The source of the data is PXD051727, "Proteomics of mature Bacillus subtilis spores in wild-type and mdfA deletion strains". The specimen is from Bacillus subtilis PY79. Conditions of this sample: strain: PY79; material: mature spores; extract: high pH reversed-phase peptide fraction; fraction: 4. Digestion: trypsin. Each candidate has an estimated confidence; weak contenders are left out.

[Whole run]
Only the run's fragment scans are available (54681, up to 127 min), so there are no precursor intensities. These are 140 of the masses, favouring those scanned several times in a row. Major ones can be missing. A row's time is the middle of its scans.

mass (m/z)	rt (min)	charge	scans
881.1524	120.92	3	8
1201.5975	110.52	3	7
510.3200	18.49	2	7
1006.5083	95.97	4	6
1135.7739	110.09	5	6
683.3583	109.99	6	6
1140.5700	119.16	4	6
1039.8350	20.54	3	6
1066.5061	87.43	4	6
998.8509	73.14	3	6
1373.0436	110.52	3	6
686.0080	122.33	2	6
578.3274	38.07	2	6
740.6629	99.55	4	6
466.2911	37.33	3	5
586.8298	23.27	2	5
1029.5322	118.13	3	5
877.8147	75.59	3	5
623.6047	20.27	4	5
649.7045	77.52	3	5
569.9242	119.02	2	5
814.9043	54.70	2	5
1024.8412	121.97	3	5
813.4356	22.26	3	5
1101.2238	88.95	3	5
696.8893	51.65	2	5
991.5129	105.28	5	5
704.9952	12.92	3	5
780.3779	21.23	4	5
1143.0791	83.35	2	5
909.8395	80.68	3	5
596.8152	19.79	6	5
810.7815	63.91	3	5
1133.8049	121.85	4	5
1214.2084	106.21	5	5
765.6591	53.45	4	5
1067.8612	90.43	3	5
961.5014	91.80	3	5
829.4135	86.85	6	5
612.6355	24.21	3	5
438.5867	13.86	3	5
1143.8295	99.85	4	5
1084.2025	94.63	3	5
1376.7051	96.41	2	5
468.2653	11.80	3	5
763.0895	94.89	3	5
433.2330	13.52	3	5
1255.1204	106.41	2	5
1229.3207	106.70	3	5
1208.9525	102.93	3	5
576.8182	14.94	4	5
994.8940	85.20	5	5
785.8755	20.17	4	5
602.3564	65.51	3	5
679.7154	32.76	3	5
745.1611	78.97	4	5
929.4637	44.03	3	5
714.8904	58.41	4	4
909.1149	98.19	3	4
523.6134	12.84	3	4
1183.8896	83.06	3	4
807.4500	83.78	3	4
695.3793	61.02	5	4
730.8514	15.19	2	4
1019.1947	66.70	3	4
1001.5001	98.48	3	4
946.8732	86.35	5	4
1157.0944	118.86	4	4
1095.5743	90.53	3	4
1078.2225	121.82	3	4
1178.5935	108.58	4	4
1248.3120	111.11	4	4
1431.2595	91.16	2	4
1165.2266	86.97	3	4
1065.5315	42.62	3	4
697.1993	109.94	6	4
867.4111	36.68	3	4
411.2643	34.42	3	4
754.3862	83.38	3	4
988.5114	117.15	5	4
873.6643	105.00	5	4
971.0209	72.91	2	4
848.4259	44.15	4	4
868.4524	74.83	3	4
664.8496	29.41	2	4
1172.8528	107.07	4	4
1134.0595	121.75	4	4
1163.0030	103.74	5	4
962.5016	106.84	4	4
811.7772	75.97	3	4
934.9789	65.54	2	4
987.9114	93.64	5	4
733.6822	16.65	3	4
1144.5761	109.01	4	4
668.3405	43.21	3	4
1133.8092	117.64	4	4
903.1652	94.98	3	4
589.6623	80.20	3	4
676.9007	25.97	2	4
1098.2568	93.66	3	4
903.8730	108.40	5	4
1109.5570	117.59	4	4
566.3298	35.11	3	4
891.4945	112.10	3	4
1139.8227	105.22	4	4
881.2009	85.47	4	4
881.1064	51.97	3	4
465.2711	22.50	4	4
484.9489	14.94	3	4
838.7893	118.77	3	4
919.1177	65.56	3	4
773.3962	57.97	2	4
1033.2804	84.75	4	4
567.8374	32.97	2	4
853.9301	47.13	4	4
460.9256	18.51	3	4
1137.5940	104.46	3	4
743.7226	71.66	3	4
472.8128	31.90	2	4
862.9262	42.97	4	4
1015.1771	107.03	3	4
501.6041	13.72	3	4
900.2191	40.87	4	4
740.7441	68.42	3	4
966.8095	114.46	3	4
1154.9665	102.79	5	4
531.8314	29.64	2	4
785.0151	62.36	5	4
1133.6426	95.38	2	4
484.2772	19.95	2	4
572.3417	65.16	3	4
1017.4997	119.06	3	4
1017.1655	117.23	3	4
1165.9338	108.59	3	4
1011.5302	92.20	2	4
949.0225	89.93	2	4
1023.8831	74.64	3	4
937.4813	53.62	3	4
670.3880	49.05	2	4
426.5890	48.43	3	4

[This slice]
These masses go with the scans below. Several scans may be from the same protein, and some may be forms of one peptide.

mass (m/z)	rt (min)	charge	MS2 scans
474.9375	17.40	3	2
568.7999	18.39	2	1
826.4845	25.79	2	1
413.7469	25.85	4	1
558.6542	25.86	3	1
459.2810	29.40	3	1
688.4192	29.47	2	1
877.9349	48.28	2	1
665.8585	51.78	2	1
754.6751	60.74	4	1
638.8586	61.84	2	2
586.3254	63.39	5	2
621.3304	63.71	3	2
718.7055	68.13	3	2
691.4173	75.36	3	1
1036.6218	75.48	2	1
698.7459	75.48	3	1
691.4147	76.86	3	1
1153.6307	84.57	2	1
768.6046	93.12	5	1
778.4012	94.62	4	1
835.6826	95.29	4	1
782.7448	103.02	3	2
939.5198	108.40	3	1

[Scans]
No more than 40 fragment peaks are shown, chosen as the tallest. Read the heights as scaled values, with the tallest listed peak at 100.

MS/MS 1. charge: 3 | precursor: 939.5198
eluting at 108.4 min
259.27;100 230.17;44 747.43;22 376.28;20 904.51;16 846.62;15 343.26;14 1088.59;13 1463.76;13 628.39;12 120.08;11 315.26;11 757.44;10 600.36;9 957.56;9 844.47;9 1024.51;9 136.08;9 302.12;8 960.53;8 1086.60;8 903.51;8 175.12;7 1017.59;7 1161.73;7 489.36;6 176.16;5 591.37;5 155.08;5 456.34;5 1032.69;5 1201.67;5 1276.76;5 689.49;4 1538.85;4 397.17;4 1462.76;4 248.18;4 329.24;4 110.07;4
Candidate peptides:
1. [TMT6plex]-IIGNEFIYVFDDEADK[TMT6plex]LK[TMT6plex]: very likely, 90%
From: GMP synthase [glutamine-hydrolyzing] (guaA, P29727)
Annotation: 120.08 (Imm-F), 136.08 (Imm-Y), 230.17 (tag ion), 315.26 (a1), 343.26 (b1), 376.28 (y1), 456.34 (b2), 489.36 (y2), 846.62 (y3), 903.51 (b6), 1032.69 (y5), 1161.73 (y6), 1276.76 (y7), 1538.85 (y9)

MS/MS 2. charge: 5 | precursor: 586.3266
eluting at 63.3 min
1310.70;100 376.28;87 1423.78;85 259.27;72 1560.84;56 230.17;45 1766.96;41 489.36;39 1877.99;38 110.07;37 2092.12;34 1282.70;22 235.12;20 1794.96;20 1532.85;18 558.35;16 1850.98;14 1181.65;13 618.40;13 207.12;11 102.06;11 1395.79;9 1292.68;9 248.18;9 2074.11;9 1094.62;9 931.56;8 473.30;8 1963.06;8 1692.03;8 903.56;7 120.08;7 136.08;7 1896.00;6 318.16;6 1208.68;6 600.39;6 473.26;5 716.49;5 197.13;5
Candidate peptides:
1. [TMT6plex]-IREFGVYSELHPHTLTAEEIK[TMT6plex]: near certain, 99%
From: GMP synthase [glutamine-hydrolyzing] (guaA, P29727)
Annotation: 102.06 (Imm-E), 110.07 (Imm-H), 120.08 (Imm-F), 136.08 (Imm-Y), 207.12 (HP-CO internal), 230.17 (tag ion), 235.12 (HP internal), 376.28 (y1), 489.36 (y2), 600.39 (y3-H2O), 618.40 (y3), 903.56 (a6), 931.56 (b6), 1094.62 (b7), 1181.65 (b8), 1282.70 (a9), 1292.68 (b9-H2O), 1310.70 (b9), 1395.79 (a10), 1423.78 (b10), 1532.85 (a11), 1560.84 (b11), 1766.96 (a13), 1794.96 (b13), 1877.99 (b14-H2O), 1896.00 (b14), 2092.12 (b16-H2O)

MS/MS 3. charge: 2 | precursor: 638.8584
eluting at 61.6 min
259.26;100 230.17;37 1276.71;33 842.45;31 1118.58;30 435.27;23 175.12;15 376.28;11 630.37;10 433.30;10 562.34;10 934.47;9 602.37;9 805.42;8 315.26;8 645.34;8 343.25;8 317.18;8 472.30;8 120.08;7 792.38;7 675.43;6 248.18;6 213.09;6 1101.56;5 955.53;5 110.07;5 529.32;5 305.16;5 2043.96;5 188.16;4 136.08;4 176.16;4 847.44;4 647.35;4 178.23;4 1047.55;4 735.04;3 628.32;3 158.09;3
Candidate peptides:
1. [TMT6plex]-IEGTPDLFR: near certain, 99%
From: GMP synthase [glutamine-hydrolyzing] (guaA, P29727)
Annotation: 120.08 (Imm-F), 158.09 (y1-NH3), 175.12 (y1), 230.17 (tag ion), 305.16 (y2-NH3), 315.26 (a1), 343.25 (b1), 435.27 (y3), 472.30 (b2), 529.32 (b3), 602.37 (a4), 630.37 (b4), 647.35 (y5), 805.42 (y7), 842.45 (b6), 934.47 (y8), 955.53 (b7), 1276.71 (prec)

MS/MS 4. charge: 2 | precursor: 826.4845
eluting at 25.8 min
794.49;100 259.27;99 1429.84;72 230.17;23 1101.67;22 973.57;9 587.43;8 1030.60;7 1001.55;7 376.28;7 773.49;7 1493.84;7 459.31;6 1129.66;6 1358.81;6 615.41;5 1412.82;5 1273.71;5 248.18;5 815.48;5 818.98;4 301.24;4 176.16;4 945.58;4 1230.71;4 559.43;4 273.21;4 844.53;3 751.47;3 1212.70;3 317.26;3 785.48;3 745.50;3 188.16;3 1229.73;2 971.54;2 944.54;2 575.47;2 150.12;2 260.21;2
Candidate peptides:
1. [TMT6plex]-K[TMT6plex]GEAEGVM[Oxidation]K[TMT6plex]: very likely, 90%
From: GMP synthase [glutamine-hydrolyzing] (guaA, P29727)
Annotation: 230.17 (tag ion), 376.28 (y1), 459.31 (y2-CH4SO), 559.43 (a1), 587.43 (b1), 615.41 (y4-CH4SO), 745.50 (a3), 773.49 (b3), 794.49 (prec-CH4SO++), 815.48 (y6-CH4SO), 844.53 (b4), 945.58 (a5), 973.57 (b5), 1001.55 (y8-CH4SO), 1030.60 (b6), 1101.67 (a7), 1129.66 (b7), 1212.70 (b8-CH4SO)

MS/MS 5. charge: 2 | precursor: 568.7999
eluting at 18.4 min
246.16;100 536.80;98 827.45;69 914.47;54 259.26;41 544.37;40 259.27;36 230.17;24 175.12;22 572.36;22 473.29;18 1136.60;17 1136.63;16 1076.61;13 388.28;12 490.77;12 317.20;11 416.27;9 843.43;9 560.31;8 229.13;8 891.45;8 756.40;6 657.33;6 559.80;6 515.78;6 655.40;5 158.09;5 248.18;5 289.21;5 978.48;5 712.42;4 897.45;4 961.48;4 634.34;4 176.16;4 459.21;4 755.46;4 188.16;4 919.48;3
Candidate peptides:
1. [TMT6plex]-SVGVM[Oxidation]GDAR: near certain, 99%
From: GMP synthase [glutamine-hydrolyzing] (guaA, P29727)
Annotation: 158.09 (y1-NH3), 175.12 (y1), 229.13 (y2-NH3), 230.17 (tag ion), 246.16 (y2), 289.21 (a1), 317.20 (b1), 388.28 (a2), 416.27 (b2), 473.29 (b3), 536.80 (prec-CH4SO++), 544.37 (a4), 559.80 (prec-H2O++), 572.36 (b4), 655.40 (b5-CH4SO), 657.33 (y7-CH4SO), 712.42 (b6-CH4SO), 756.40 (y8-CH4SO), 827.45 (b7-CH4SO), 891.45 (b7), 1136.60 (prec)

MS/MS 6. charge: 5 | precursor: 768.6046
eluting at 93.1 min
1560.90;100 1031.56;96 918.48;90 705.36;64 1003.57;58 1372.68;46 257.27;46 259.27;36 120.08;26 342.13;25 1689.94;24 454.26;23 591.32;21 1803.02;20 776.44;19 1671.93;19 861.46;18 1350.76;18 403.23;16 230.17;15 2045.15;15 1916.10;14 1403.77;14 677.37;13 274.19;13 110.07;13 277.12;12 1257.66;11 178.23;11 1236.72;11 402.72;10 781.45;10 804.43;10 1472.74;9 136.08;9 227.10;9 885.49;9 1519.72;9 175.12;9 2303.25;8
Candidate peptides:
1. [TMT6plex]-SHHNVGGLPEDM[Oxidation]QFELIEPLNTLFK[TMT6plex]DEVR: near certain, 99%
From: GMP synthase [glutamine-hydrolyzing] (guaA, P29727)
Annotation: 110.07 (Imm-H), 120.08 (Imm-F), 175.12 (y1), 227.10 (PE internal), 230.17 (tag ion), 274.19 (y2), 277.12 (FE internal), 342.13 (PED internal), 402.72 (b5++), 403.23 (y3), 454.26 (b2), 591.32 (b3), 677.37 (a4), 705.36 (b4), 776.44 (a5), 804.43 (b5), 861.46 (b6), 918.48 (b7), 1003.57 (a8), 1031.56 (b8), 1236.72 (y8), 1257.66 (b10), 1350.76 (y9), 1372.68 (b11), 1519.72 (b12), 1560.90 (y11), 1671.93 (y12-H2O), 1689.94 (y12), 1803.02 (y13), 1916.10 (y14), 2045.15 (y15), 2303.25 (y17-NH3)

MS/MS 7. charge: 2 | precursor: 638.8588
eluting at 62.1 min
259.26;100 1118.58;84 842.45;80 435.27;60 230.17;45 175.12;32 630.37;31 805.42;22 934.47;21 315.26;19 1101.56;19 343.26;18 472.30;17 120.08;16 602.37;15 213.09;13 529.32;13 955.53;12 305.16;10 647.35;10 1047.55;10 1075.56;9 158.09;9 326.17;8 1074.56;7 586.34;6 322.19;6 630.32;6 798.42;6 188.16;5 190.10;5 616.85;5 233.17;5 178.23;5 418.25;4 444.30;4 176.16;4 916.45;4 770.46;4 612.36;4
Same precursor as scan 3. Shared peaks include scan 3's b4, b6, b7, y1, y3, y5, y7 and y8.
Candidate peptides:
1. [TMT6plex]-IEGTPDLFR: near certain, 99%
From: GMP synthase [glutamine-hydrolyzing] (guaA, P29727)
Annotation: 120.08 (Imm-F), 158.09 (y1-NH3), 175.12 (y1), 213.09 (PD internal), 230.17 (tag ion), 305.16 (y2-NH3), 315.26 (a1), 322.19 (y2), 326.17 (PDL internal), 343.26 (b1), 418.25 (y3-NH3), 435.27 (y3), 444.30 (a2), 472.30 (b2), 529.32 (b3), 602.37 (a4), 612.36 (b4-H2O), 630.32 (y5-NH3), 630.37 (b4), 647.35 (y5), 805.42 (y7), 842.45 (b6), 916.45 (y8-H2O), 934.47 (y8), 955.53 (b7)

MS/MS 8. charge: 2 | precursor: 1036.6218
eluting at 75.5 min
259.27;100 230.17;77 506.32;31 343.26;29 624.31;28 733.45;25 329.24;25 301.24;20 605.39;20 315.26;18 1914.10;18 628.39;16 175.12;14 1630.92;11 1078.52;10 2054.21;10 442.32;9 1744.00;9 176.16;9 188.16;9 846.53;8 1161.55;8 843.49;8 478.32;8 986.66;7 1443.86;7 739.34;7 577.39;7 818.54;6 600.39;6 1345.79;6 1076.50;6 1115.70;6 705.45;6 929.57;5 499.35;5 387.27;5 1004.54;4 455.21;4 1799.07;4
Candidate peptides:
1. [TMT6plex]-VLGEVTEEK[TMT6plex]LEIVR: near certain, 99%
From: GMP synthase [glutamine-hydrolyzing] (guaA, P29727)
Annotation: 175.12 (y1), 230.17 (tag ion), 301.24 (a1), 329.24 (b1), 387.27 (y3), 442.32 (b2), 499.35 (b3), 600.39 (a4), 628.39 (b4), 843.49 (b11++), 986.66 (y6), 1115.70 (y7), 1345.79 (y9), 1443.86 (b9), 1630.92 (y12), 1744.00 (y13), 1799.07 (b12)
Likely interfering peptide: [TMT6plex]-LYVQIM[Oxidation]PLEDANTYR, charge 2, m/z 1036.04; its peaks: 506.32 (b2), 605.39 (b3), 624.31 (y5), 733.45 (b4), 739.34 (y6), 846.53 (b5), 1078.52 (y9)

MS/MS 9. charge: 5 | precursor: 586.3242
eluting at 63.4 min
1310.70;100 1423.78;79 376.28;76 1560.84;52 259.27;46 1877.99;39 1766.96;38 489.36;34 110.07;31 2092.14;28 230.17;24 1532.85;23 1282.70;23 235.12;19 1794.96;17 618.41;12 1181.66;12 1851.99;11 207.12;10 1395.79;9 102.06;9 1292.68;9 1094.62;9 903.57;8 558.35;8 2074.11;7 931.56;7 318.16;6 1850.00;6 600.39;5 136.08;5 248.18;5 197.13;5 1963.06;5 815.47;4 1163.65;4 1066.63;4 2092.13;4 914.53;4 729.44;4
Same precursor as scan 2 and at about the same time. The peaks in common include scan 2's b8, b9, b10, b11, b13, y1, y2 and y3.
Candidate peptides:
1. [TMT6plex]-IREFGVYSELHPHTLTAEEIK[TMT6plex]: near certain, 99%
From: GMP synthase [glutamine-hydrolyzing] (guaA, P29727)
Annotation: 102.06 (Imm-E), 110.07 (Imm-H), 136.08 (Imm-Y), 207.12 (HP-CO internal), 230.17 (tag ion), 235.12 (HP internal), 376.28 (y1), 489.36 (y2), 600.39 (y3-H2O), 618.41 (y3), 729.44 (y4-H2O), 815.47 (b5-NH3), 903.57 (a6), 914.53 (b6-NH3), 931.56 (b6), 1066.63 (a7), 1094.62 (b7), 1163.65 (b8-H2O), 1181.66 (b8), 1282.70 (a9), 1292.68 (b9-H2O), 1310.70 (b9), 1395.79 (a10), 1423.78 (b10), 1532.85 (a11), 1560.84 (b11), 1766.96 (a13), 1794.96 (b13), 1877.99 (b14-H2O), 2092.13 (b16-H2O)

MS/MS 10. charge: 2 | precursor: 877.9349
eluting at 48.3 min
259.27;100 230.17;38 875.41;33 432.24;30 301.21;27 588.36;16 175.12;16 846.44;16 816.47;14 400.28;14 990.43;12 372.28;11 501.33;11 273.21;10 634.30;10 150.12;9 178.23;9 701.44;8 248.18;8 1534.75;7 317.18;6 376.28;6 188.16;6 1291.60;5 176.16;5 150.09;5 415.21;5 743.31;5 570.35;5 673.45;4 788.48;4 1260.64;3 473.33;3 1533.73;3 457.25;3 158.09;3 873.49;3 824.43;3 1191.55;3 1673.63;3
Candidate peptides:
1. [TMT6plex]-AVTSIDGM[Oxidation]TSDWAR: near certain, 99%
From: GMP synthase [glutamine-hydrolyzing] (guaA, P29727)
Annotation: 158.09 (y1-NH3), 175.12 (y1), 230.17 (tag ion), 273.21 (a1), 301.21 (b1), 372.28 (a2), 400.28 (b2), 415.21 (y3-NH3), 432.24 (y3), 473.33 (a3), 501.33 (b3), 570.35 (b4-H2O), 588.36 (b4), 634.30 (y5), 673.45 (a5), 701.44 (b5), 788.48 (a6), 816.47 (b6), 873.49 (b7), 875.41 (y8-CH4SO), 990.43 (y9-CH4SO), 1291.60 (y12-CH4SO)

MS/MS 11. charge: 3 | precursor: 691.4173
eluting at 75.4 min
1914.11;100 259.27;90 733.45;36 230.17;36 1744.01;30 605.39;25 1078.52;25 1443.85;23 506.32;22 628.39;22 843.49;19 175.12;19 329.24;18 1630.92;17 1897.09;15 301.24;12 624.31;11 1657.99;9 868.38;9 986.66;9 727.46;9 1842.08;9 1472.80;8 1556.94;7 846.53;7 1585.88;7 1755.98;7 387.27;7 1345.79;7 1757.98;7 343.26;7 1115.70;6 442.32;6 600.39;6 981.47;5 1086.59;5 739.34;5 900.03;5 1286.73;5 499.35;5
The same neutral mass as scan 8, in a different charge state and at about the same time. Shared peaks include that scan's b11++, y1, y3, y6, y7, y9, y12 and y13.
Candidate peptides:
1. [TMT6plex]-VLGEVTEEK[TMT6plex]LEIVR: near certain, 99%
From: GMP synthase [glutamine-hydrolyzing] (guaA, P29727)
Annotation: 175.12 (y1), 230.17 (tag ion), 301.24 (a1), 329.24 (b1), 387.27 (y3), 442.32 (b2), 499.35 (b3), 600.39 (a4), 628.39 (b4), 727.46 (b5), 843.49 (b11++), 900.03 (b12++), 986.66 (y6), 1086.59 (b8), 1115.70 (y7), 1345.79 (y9), 1443.85 (b9), 1556.94 (b10), 1630.92 (y12), 1744.01 (y13)
Likely interfering peptide: [TMT6plex]-LYVQIM[Oxidation]PLEDANTYR, charge 3, m/z 691.03; its peaks: 506.32 (b2), 605.39 (b3), 624.31 (y5), 733.45 (b4), 739.34 (y6), 846.53 (b5), 868.38 (y7), 981.47 (y8), 1078.52 (y9)

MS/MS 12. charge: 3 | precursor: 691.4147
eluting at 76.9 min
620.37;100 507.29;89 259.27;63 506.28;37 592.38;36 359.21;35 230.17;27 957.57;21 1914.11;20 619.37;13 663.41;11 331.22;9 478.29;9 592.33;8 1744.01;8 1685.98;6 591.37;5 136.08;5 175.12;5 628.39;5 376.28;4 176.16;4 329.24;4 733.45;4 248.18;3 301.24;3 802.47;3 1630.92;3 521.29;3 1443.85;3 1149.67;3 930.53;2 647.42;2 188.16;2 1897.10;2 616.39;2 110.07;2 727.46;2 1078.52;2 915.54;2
Same neutral mass as scan 8, in a different charge state. The peaks in common include scan 8's b1, b4, b9, y1, y12 and y13.
Candidate peptides:
1. [TMT6plex]-VLGEVTEEK[TMT6plex]LEIVR: very likely, 90%
From: GMP synthase [glutamine-hydrolyzing] (guaA, P29727)
Annotation: 175.12 (y1), 230.17 (tag ion), 301.24 (a1), 329.24 (b1), 628.39 (b4), 727.46 (b5), 1443.85 (b9), 1630.92 (y12), 1685.98 (b11), 1744.01 (y13)

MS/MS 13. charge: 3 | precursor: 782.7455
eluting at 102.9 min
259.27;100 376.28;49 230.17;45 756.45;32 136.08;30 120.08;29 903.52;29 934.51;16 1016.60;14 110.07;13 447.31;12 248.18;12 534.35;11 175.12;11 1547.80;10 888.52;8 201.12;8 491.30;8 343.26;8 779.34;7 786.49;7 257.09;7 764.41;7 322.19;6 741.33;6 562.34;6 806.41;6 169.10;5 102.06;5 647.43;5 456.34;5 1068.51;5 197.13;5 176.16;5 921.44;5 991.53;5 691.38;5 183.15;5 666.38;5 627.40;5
Compared with scan 1, this peptide measures about 470.32 Da lighter. Shared peaks include scan 1's b1, b2, b6 and y1. Moved by the same mass: scan 1's y9 to 1068.51 (y7 here).
Candidate peptides:
1. [TMT6plex]-IIGNEFIYVFDDEADK[TMT6plex]: near certain, 99%
From: GMP synthase [glutamine-hydrolyzing] (guaA, P29727)
Annotation: 102.06 (Imm-E), 120.08 (Imm-F), 136.08 (Imm-Y), 230.17 (tag ion), 343.26 (b1), 376.28 (y1), 456.34 (b2), 491.30 (y2), 562.34 (y3), 627.40 (b4), 691.38 (y4), 756.45 (b5), 806.41 (y5), 903.52 (b6), 921.44 (y6), 1016.60 (b7), 1068.51 (y7)

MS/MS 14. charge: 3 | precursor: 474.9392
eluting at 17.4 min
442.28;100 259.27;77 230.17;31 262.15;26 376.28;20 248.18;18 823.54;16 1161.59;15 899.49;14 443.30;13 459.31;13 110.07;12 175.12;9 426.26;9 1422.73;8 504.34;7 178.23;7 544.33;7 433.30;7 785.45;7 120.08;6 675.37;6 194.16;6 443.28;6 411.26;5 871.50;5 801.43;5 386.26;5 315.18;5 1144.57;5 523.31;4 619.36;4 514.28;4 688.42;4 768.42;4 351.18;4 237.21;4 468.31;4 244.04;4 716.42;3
Compared with scan 4, this peptide measures about 229.16 Da lighter. Recurring here: scan 4's y1. Shifted by that mass: scan 4's b3 to 544.33, b6 to 801.43.
Candidate peptides:
1. K[TMT6plex]GEAEGVM[Oxidation]K[TMT6plex]: toss-up, 60%
2. [TMT6plex]-KGEAEGVM[Oxidation]K[TMT6plex]: long shot, 15%
3. something unlisted: long shot, 25%
Positional isomers that this scan does not fully resolve.
From: GMP synthase [glutamine-hydrolyzing] (guaA, P29727), if the peptide is right
Annotation (first sequence): 230.17 (tag ion), 376.28 (y1), 459.31 (y2-CH4SO), 523.31 (y2), 544.33 (b3), 801.43 (b6)

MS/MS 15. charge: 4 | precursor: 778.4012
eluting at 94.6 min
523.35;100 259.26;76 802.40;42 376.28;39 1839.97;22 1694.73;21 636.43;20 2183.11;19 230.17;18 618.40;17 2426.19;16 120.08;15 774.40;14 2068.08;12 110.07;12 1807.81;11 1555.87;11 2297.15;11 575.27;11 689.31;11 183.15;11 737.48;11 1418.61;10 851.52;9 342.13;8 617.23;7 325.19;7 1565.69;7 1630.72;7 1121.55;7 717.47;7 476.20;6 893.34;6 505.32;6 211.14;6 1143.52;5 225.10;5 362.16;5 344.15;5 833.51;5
Candidate peptides:
1. SHHNVGGLPEDM[Oxidation]QFELIEPLNTLFK[TMT6plex]: near certain, 99%
From: GMP synthase [glutamine-hydrolyzing] (guaA, P29727)
Annotation: 110.07 (Imm-H), 120.08 (Imm-F), 183.15 (LP-CO internal), 211.14 (LP internal), 225.10 (b2), 230.17 (tag ion), 325.19 (PLN internal), 342.13 (PED internal), 344.15 (b3-H2O), 362.16 (b3), 376.28 (y1), 476.20 (b4), 523.35 (y2), 575.27 (b5), 617.23 (PEDM[Oxidation]Q internal), 636.43 (y3), 689.31 (b7), 737.48 (y4), 774.40 (a8), 802.40 (b8), 833.51 (y5-H2O), 851.52 (y5), 1121.55 (b20-H2O++), 1143.52 (b11), 1418.61 (b13), 1565.69 (b14), 1630.72 (b15-CH4SO), 1694.73 (b15), 1807.81 (b16)

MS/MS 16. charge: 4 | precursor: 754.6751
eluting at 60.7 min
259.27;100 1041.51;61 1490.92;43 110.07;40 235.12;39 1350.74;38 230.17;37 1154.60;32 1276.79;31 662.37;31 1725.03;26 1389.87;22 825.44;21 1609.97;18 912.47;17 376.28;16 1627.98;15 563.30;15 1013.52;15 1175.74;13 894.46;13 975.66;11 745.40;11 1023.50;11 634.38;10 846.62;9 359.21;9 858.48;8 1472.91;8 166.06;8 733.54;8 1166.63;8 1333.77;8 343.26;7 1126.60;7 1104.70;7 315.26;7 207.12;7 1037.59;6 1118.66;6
Candidate peptides:
1. [TMT6plex]-EFGVYSELHPHTLTAEEIK[TMT6plex]K[TMT6plex]: near certain, 99%
From: GMP synthase [glutamine-hydrolyzing] (guaA, P29727)
Annotation: 110.07 (Imm-H), 207.12 (HP-CO internal), 230.17 (tag ion), 235.12 (HP internal), 359.21 (b1), 376.28 (y1), 563.30 (b3), 634.38 (a4), 662.37 (b4), 733.54 (y2), 825.44 (b5), 846.62 (y3), 894.46 (b6-H2O), 912.47 (b6), 975.66 (y4), 1013.52 (a7), 1023.50 (b7-H2O), 1041.51 (b7), 1104.70 (y5), 1126.60 (a8), 1154.60 (b8), 1175.74 (y6), 1276.79 (y7), 1389.87 (y8), 1472.91 (y9-H2O), 1490.92 (y9), 1609.97 (y10-H2O), 1627.98 (y10), 1725.03 (y11)

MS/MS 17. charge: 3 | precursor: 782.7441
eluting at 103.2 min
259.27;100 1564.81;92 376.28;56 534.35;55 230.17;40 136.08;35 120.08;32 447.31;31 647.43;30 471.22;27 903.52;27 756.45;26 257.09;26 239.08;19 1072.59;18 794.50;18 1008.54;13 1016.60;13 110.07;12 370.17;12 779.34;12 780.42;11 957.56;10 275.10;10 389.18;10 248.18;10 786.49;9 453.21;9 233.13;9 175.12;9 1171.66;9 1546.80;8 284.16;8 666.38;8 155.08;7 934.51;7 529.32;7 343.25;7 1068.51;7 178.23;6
The same precursor as scan 13 and at about the same time. Shared peaks include that scan's b1, b5, b6, b7, y1 and y7.
Candidate peptides:
1. [TMT6plex]-IIGNEFIYVFDDEADK[TMT6plex]: very likely, 90%
From: GMP synthase [glutamine-hydrolyzing] (guaA, P29727)
Annotation: 120.08 (Imm-F), 136.08 (Imm-Y), 230.17 (tag ion), 343.25 (b1), 376.28 (y1), 756.45 (b5), 903.52 (b6), 1016.60 (b7), 1068.51 (y7)

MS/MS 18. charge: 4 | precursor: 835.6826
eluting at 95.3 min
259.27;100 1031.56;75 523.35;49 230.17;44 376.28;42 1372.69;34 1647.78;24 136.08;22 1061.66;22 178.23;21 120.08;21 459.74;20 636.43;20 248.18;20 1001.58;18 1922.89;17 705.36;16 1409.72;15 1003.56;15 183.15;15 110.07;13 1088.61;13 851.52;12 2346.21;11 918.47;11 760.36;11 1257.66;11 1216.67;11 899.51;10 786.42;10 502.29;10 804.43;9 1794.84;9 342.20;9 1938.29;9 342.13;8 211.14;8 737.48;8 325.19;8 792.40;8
Relative to scan 15, the neutral mass is about 229.13 Da heavier. Recurring here: that scan's y1, y2, y3, y4 and y5. Moved by the same mass: that scan's b14 to 1794.84.
Candidate peptides:
1. [TMT6plex]-SHHNVGGLPEDM[Oxidation]QFELIEPLNTLFK[TMT6plex]: very likely, 90%
From: GMP synthase [glutamine-hydrolyzing] (guaA, P29727)
Annotation: 110.07 (Imm-H), 120.08 (Imm-F), 183.15 (LP-CO internal), 211.14 (LP internal), 230.17 (tag ion), 325.19 (PLN internal), 342.13 (PED internal), 376.28 (y1), 459.74 (b7++), 523.35 (y2), 636.43 (y3), 705.36 (b4), 737.48 (y4), 760.36 (b12++), 786.42 (b5-H2O), 804.43 (b5), 851.52 (y5), 918.47 (b7), 1003.56 (a8), 1031.56 (b8), 1061.66 (y7), 1257.66 (b10), 1372.69 (b11), 1647.78 (b13), 1794.84 (b14)

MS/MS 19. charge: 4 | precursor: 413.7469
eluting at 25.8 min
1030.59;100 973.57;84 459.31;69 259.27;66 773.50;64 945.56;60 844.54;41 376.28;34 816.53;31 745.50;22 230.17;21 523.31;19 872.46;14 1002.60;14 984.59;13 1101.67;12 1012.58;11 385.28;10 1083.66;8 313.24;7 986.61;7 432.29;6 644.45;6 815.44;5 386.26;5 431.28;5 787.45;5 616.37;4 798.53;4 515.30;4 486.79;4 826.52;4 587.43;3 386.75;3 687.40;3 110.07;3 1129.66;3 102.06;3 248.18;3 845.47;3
The same neutral mass as scan 4, in a different charge state and at about the same time. Recurring here: scan 4's b1, b3, b5, b6, b7 and y1.
Candidate peptides:
1. [TMT6plex]-K[TMT6plex]GEAEGVM[Oxidation]K[TMT6plex]: near certain, 99%
From: GMP synthase [glutamine-hydrolyzing] (guaA, P29727)
Annotation: 102.06 (Imm-E), 230.17 (tag ion), 376.28 (y1), 459.31 (y2-CH4SO), 523.31 (y2), 587.43 (b1), 644.45 (b2), 745.50 (a3), 773.50 (b3), 826.52 (b4-H2O), 973.57 (b5), 1002.60 (a6), 1012.58 (b6-H2O), 1030.59 (b6), 1101.67 (a7), 1129.66 (b7)

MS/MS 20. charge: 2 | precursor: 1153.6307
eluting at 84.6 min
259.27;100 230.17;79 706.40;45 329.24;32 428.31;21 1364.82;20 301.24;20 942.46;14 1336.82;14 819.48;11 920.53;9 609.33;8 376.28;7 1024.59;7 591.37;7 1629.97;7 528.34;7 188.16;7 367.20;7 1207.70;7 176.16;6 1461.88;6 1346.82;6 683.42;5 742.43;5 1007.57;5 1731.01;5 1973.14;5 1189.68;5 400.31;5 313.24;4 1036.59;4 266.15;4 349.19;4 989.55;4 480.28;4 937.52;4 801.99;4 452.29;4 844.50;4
Candidate peptides:
1. [TMT6plex]-VVYDITSK[TMT6plex]PPATIEWE: very likely, 90%
From: GMP synthase [glutamine-hydrolyzing] (guaA, P29727)
Annotation: 230.17 (tag ion), 266.15 (PPA internal), 301.24 (a1), 329.24 (b1), 367.20 (PPAT internal), 400.31 (a2), 428.31 (b2), 480.28 (PPATI internal), 591.37 (b3), 609.33 (PPATIE internal), 706.40 (b4), 819.48 (b5), 920.53 (b6), 942.46 (y8), 989.55 (b7-H2O), 1007.57 (b7), 1336.82 (a8), 1346.82 (b8-H2O), 1364.82 (b8), 1461.88 (b9), 1629.97 (b11), 1731.01 (b12), 1973.14 (b14)

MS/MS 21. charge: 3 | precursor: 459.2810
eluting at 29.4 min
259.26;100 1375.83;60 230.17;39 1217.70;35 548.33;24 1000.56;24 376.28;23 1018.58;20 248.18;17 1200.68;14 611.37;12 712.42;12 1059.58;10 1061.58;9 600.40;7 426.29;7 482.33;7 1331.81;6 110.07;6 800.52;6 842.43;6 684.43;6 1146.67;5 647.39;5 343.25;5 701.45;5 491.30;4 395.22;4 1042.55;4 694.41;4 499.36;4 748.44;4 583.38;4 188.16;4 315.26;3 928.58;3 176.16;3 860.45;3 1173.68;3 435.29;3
Candidate peptides:
1. [TMT6plex]-IRETVGDK[TMT6plex]: near certain, 99%
From: GMP synthase [glutamine-hydrolyzing] (guaA, P29727)
Annotation: 230.17 (tag ion), 315.26 (a1), 343.25 (b1), 376.28 (y1), 482.33 (b2-NH3), 491.30 (y2), 499.36 (b2), 548.33 (y3), 600.40 (a3), 611.37 (b3-NH3), 647.39 (y4), 712.42 (b4-NH3), 748.44 (y5), 1000.56 (b7), 1375.83 (prec)

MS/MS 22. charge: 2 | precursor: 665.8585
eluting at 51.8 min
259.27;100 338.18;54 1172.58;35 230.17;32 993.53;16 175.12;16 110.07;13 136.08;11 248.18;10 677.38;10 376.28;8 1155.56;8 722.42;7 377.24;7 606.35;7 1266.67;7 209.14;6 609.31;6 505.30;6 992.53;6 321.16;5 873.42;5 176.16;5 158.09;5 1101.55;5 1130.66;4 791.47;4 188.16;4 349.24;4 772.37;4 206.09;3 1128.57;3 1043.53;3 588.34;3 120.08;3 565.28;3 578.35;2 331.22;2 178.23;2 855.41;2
Candidate peptides:
1. [TMT6plex]-TYDYTIGIR: very likely, 90%
2. [TMT6plex]-FQTALSDYR at M+1: long shot, 5%
More than one peptide fits the precursor and some of the fragments.
From: GMP synthase [glutamine-hydrolyzing] (guaA, P29727)
Annotation (first sequence): 136.08 (Imm-Y), 158.09 (y1-NH3), 175.12 (y1), 230.17 (tag ion), 331.22 (b1), 609.31 (b3), 722.42 (y6), 772.37 (b4), 855.41 (b5-H2O), 873.42 (b5), 1043.53 (b7)

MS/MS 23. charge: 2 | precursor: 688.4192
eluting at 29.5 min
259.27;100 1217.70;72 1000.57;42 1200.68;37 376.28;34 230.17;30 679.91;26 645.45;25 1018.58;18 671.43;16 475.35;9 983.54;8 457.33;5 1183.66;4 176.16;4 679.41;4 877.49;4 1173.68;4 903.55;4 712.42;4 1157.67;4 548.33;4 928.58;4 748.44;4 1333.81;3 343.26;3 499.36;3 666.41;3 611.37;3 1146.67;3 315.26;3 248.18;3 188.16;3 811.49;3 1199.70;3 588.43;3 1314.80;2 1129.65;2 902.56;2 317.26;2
Same neutral mass as scan 21, at another charge and at about the same time. The peaks in common include scan 21's b1, b2, b7, y1, y3 and y5.
Candidate peptides:
1. [TMT6plex]-IRETVGDK[TMT6plex]: near certain, 99%
From: GMP synthase [glutamine-hydrolyzing] (guaA, P29727)
Annotation: 230.17 (tag ion), 315.26 (a1), 343.26 (b1), 376.28 (y1), 499.36 (b2), 548.33 (y3), 611.37 (b3-NH3), 679.91 (prec-NH3++), 712.42 (b4-NH3), 748.44 (y5), 811.49 (b5-NH3), 877.49 (y6), 983.54 (b7-NH3), 1000.57 (b7)

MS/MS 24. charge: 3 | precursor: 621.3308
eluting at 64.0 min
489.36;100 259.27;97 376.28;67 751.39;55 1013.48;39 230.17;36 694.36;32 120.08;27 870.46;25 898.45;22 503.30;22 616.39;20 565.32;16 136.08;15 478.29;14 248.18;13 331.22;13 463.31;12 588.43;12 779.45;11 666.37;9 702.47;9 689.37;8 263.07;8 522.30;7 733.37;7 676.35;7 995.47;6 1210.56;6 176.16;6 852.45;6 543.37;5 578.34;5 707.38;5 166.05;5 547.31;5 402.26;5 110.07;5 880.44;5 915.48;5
Candidate peptides:
1. [TMT6plex]-TFSEGFN[Deamidated]M[Oxidation]NVIK[TMT6plex]: near certain, 99%
From: GMP synthase [glutamine-hydrolyzing] (guaA, P29727)
Annotation: 120.08 (Imm-F), 230.17 (tag ion), 263.07 (N[Deamidated]M[Oxidation] internal), 331.22 (b1), 376.28 (y1), 478.29 (b2), 489.36 (y2), 547.31 (b3-H2O), 565.32 (b3), 588.43 (y3), 666.37 (a4), 676.35 (b4-H2O), 694.36 (b4), 702.47 (y4), 733.37 (b5-H2O), 751.39 (b5), 870.46 (a6), 880.44 (b6-H2O), 898.45 (b6), 995.47 (b7-H2O), 1013.48 (b7), 1210.56 (b9-CH4SO)

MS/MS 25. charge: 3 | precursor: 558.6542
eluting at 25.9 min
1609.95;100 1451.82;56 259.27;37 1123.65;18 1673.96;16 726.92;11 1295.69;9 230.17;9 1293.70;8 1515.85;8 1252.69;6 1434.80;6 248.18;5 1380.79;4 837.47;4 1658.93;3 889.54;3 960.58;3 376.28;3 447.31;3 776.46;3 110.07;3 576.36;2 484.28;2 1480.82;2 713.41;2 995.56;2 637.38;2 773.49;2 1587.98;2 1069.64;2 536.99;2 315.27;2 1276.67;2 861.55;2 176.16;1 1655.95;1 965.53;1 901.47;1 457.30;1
Candidate peptides:
1. [TMT6plex]-K[TMT6plex]GEAEGVM[Oxidation]K[TMT6plex] and a sodium ion in place of a proton (+21.982 Da), position not fixed by the fragments: long shot, 25%
2. something unlisted: likely, 75%
From: GMP synthase [glutamine-hydrolyzing] (guaA, P29727), if the peptide is right
Annotation: 230.17 (tag ion), 376.28 (y1), 773.49 (b3), 837.47 (y6-CH4SO), 901.47 (y6), 995.56 (b5)

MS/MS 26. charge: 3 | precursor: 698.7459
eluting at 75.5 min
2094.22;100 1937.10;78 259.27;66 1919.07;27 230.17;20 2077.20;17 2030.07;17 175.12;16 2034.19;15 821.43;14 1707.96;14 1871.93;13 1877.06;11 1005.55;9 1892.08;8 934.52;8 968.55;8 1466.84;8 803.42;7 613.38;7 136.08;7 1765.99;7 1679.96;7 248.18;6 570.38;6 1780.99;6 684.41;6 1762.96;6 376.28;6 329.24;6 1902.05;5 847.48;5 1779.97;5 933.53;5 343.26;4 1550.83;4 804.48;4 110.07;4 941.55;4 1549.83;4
Candidate peptides:
1. [TMT6plex]-VLGEVTEEK[TMT6plex]LEIVR with a sodium ion in place of a proton (+21.982 Da); the site is not settled: long shot, 35%
2. something unlisted: likely, 65%
From: GMP synthase [glutamine-hydrolyzing] (guaA, P29727), if the peptide is right
Annotation: 175.12 (y1), 230.17 (tag ion), 329.24 (b1), 1466.84 (y10), 1679.96 (a11), 1707.96 (b11), 1765.99 (y13), 2094.22 (prec)

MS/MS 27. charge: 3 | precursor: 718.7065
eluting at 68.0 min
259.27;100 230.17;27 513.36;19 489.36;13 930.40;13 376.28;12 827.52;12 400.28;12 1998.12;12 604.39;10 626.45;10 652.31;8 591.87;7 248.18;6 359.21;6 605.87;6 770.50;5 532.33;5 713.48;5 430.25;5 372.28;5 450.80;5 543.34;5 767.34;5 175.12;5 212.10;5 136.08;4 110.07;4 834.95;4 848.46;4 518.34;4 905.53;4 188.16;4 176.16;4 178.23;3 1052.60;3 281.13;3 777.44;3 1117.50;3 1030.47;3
Candidate peptides:
1. [TMT6plex]-GIILSGGPNSVYDENSFR: near certain, 99%
From: GMP synthase [glutamine-hydrolyzing] (guaA, P29727)
Annotation: 136.08 (Imm-Y), 175.12 (y1), 212.10 (GGP internal), 230.17 (tag ion), 372.28 (a2), 400.28 (b2), 513.36 (b3), 626.45 (b4), 652.31 (y5), 713.48 (b5), 767.34 (y6), 770.50 (b6), 827.52 (b7), 930.40 (y7)

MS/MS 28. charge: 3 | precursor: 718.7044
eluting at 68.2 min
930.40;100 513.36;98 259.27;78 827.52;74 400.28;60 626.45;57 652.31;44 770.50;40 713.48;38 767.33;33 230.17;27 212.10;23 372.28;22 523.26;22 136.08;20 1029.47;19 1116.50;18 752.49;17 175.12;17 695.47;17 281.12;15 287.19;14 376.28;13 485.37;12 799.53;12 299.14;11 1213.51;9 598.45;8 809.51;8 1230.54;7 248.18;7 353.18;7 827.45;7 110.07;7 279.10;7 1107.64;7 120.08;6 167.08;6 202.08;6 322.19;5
The same precursor as scan 27 and at about the same time. Recurring here: that scan's b4, b5, b6, b7, y1, y5, y6 and y7.
Candidate peptides:
1. [TMT6plex]-GIILSGGPNSVYDENSFR: near certain, 99%
From: GMP synthase [glutamine-hydrolyzing] (guaA, P29727)
Annotation: 120.08 (Imm-F), 136.08 (Imm-Y), 175.12 (y1), 202.08 (NS internal), 212.10 (PN internal), 230.17 (tag ion), 279.10 (YD internal), 281.12 (PNS-H2O internal), 287.19 (b1), 299.14 (PNS internal), 322.19 (y2), 372.28 (a2), 400.28 (b2), 485.37 (a3), 513.36 (b3), 523.26 (y4), 598.45 (a4), 626.45 (b4), 652.31 (y5), 695.47 (b5-H2O), 713.48 (b5), 752.49 (b6-H2O), 767.33 (y6), 770.50 (b6), 799.53 (a7), 809.51 (b7-H2O), 827.52 (b7), 930.40 (y7), 1029.47 (y8), 1107.64 (b10-H2O), 1116.50 (y9), 1213.51 (y10-NH3), 1230.54 (y10)

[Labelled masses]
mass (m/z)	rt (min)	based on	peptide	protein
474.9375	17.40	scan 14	K[TMT6plex]GEAEGVM[Oxidation]K[TMT6plex] (uncertain)	guaA, if the peptide is right
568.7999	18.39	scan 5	[TMT6plex]-SVGVM[Oxidation]GDAR	guaA
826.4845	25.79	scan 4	[TMT6plex]-K[TMT6plex]GEAEGVM[Oxidation]K[TMT6plex]	guaA
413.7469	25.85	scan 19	[TMT6plex]-K[TMT6plex]GEAEGVM[Oxidation]K[TMT6plex]	guaA
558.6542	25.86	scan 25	[TMT6plex]-K[TMT6plex]GEAEGVM[Oxidation]K[TMT6plex] with a sodium ion in place of a proton (+21.982 Da) (unlocalised) (only a guess)	guaA, if the peptide is right
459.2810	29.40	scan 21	[TMT6plex]-IRETVGDK[TMT6plex]	guaA
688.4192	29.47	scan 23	[TMT6plex]-IRETVGDK[TMT6plex]	guaA
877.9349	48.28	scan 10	[TMT6plex]-AVTSIDGM[Oxidation]TSDWAR	guaA
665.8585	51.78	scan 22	[TMT6plex]-TYDYTIGIR	guaA
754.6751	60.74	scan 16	[TMT6plex]-EFGVYSELHPHTLTAEEIK[TMT6plex]K[TMT6plex]	guaA
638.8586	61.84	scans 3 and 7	[TMT6plex]-IEGTPDLFR	guaA
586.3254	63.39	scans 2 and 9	[TMT6plex]-IREFGVYSELHPHTLTAEEIK[TMT6plex]	guaA
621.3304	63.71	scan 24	[TMT6plex]-TFSEGFN[Deamidated]M[Oxidation]NVIK[TMT6plex]	guaA
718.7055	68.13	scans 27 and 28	[TMT6plex]-GIILSGGPNSVYDENSFR	guaA
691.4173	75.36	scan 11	[TMT6plex]-VLGEVTEEK[TMT6plex]LEIVR	guaA
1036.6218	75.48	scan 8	[TMT6plex]-VLGEVTEEK[TMT6plex]LEIVR	guaA
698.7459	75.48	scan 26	[TMT6plex]-VLGEVTEEK[TMT6plex]LEIVR with a sodium ion in place of a proton (+21.982 Da); the site is not settled (only a guess)	guaA, if the peptide is right
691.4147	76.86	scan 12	[TMT6plex]-VLGEVTEEK[TMT6plex]LEIVR	guaA
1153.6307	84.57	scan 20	[TMT6plex]-VVYDITSK[TMT6plex]PPATIEWE	guaA
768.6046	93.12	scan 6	[TMT6plex]-SHHNVGGLPEDM[Oxidation]QFELIEPLNTLFK[TMT6plex]DEVR	guaA
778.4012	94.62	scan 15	SHHNVGGLPEDM[Oxidation]QFELIEPLNTLFK[TMT6plex]	guaA
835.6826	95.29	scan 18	[TMT6plex]-SHHNVGGLPEDM[Oxidation]QFELIEPLNTLFK[TMT6plex]	guaA
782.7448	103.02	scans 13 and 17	[TMT6plex]-IIGNEFIYVFDDEADK[TMT6plex]	guaA
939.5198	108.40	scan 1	[TMT6plex]-IIGNEFIYVFDDEADK[TMT6plex]LK[TMT6plex]	guaA

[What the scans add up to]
- Scans 1, 2, 3, 4, 5, 6, 7, 8, 9, 10, 11, 12, 13, 15, 16, 17, 18, 19, 20, 21, 22, 23, 24, 27 and 28: 16 peptides of GMP synthase [glutamine-hydrolyzing] (guaA, P29727). These scans cover residues 26-47, 52-69, 114-122, 212-219, 258-278, 301-318, 345-373, 400-413, 444-475 and 498-513 of its 513 residues. Scans 14, 25 and 26 may belong here too.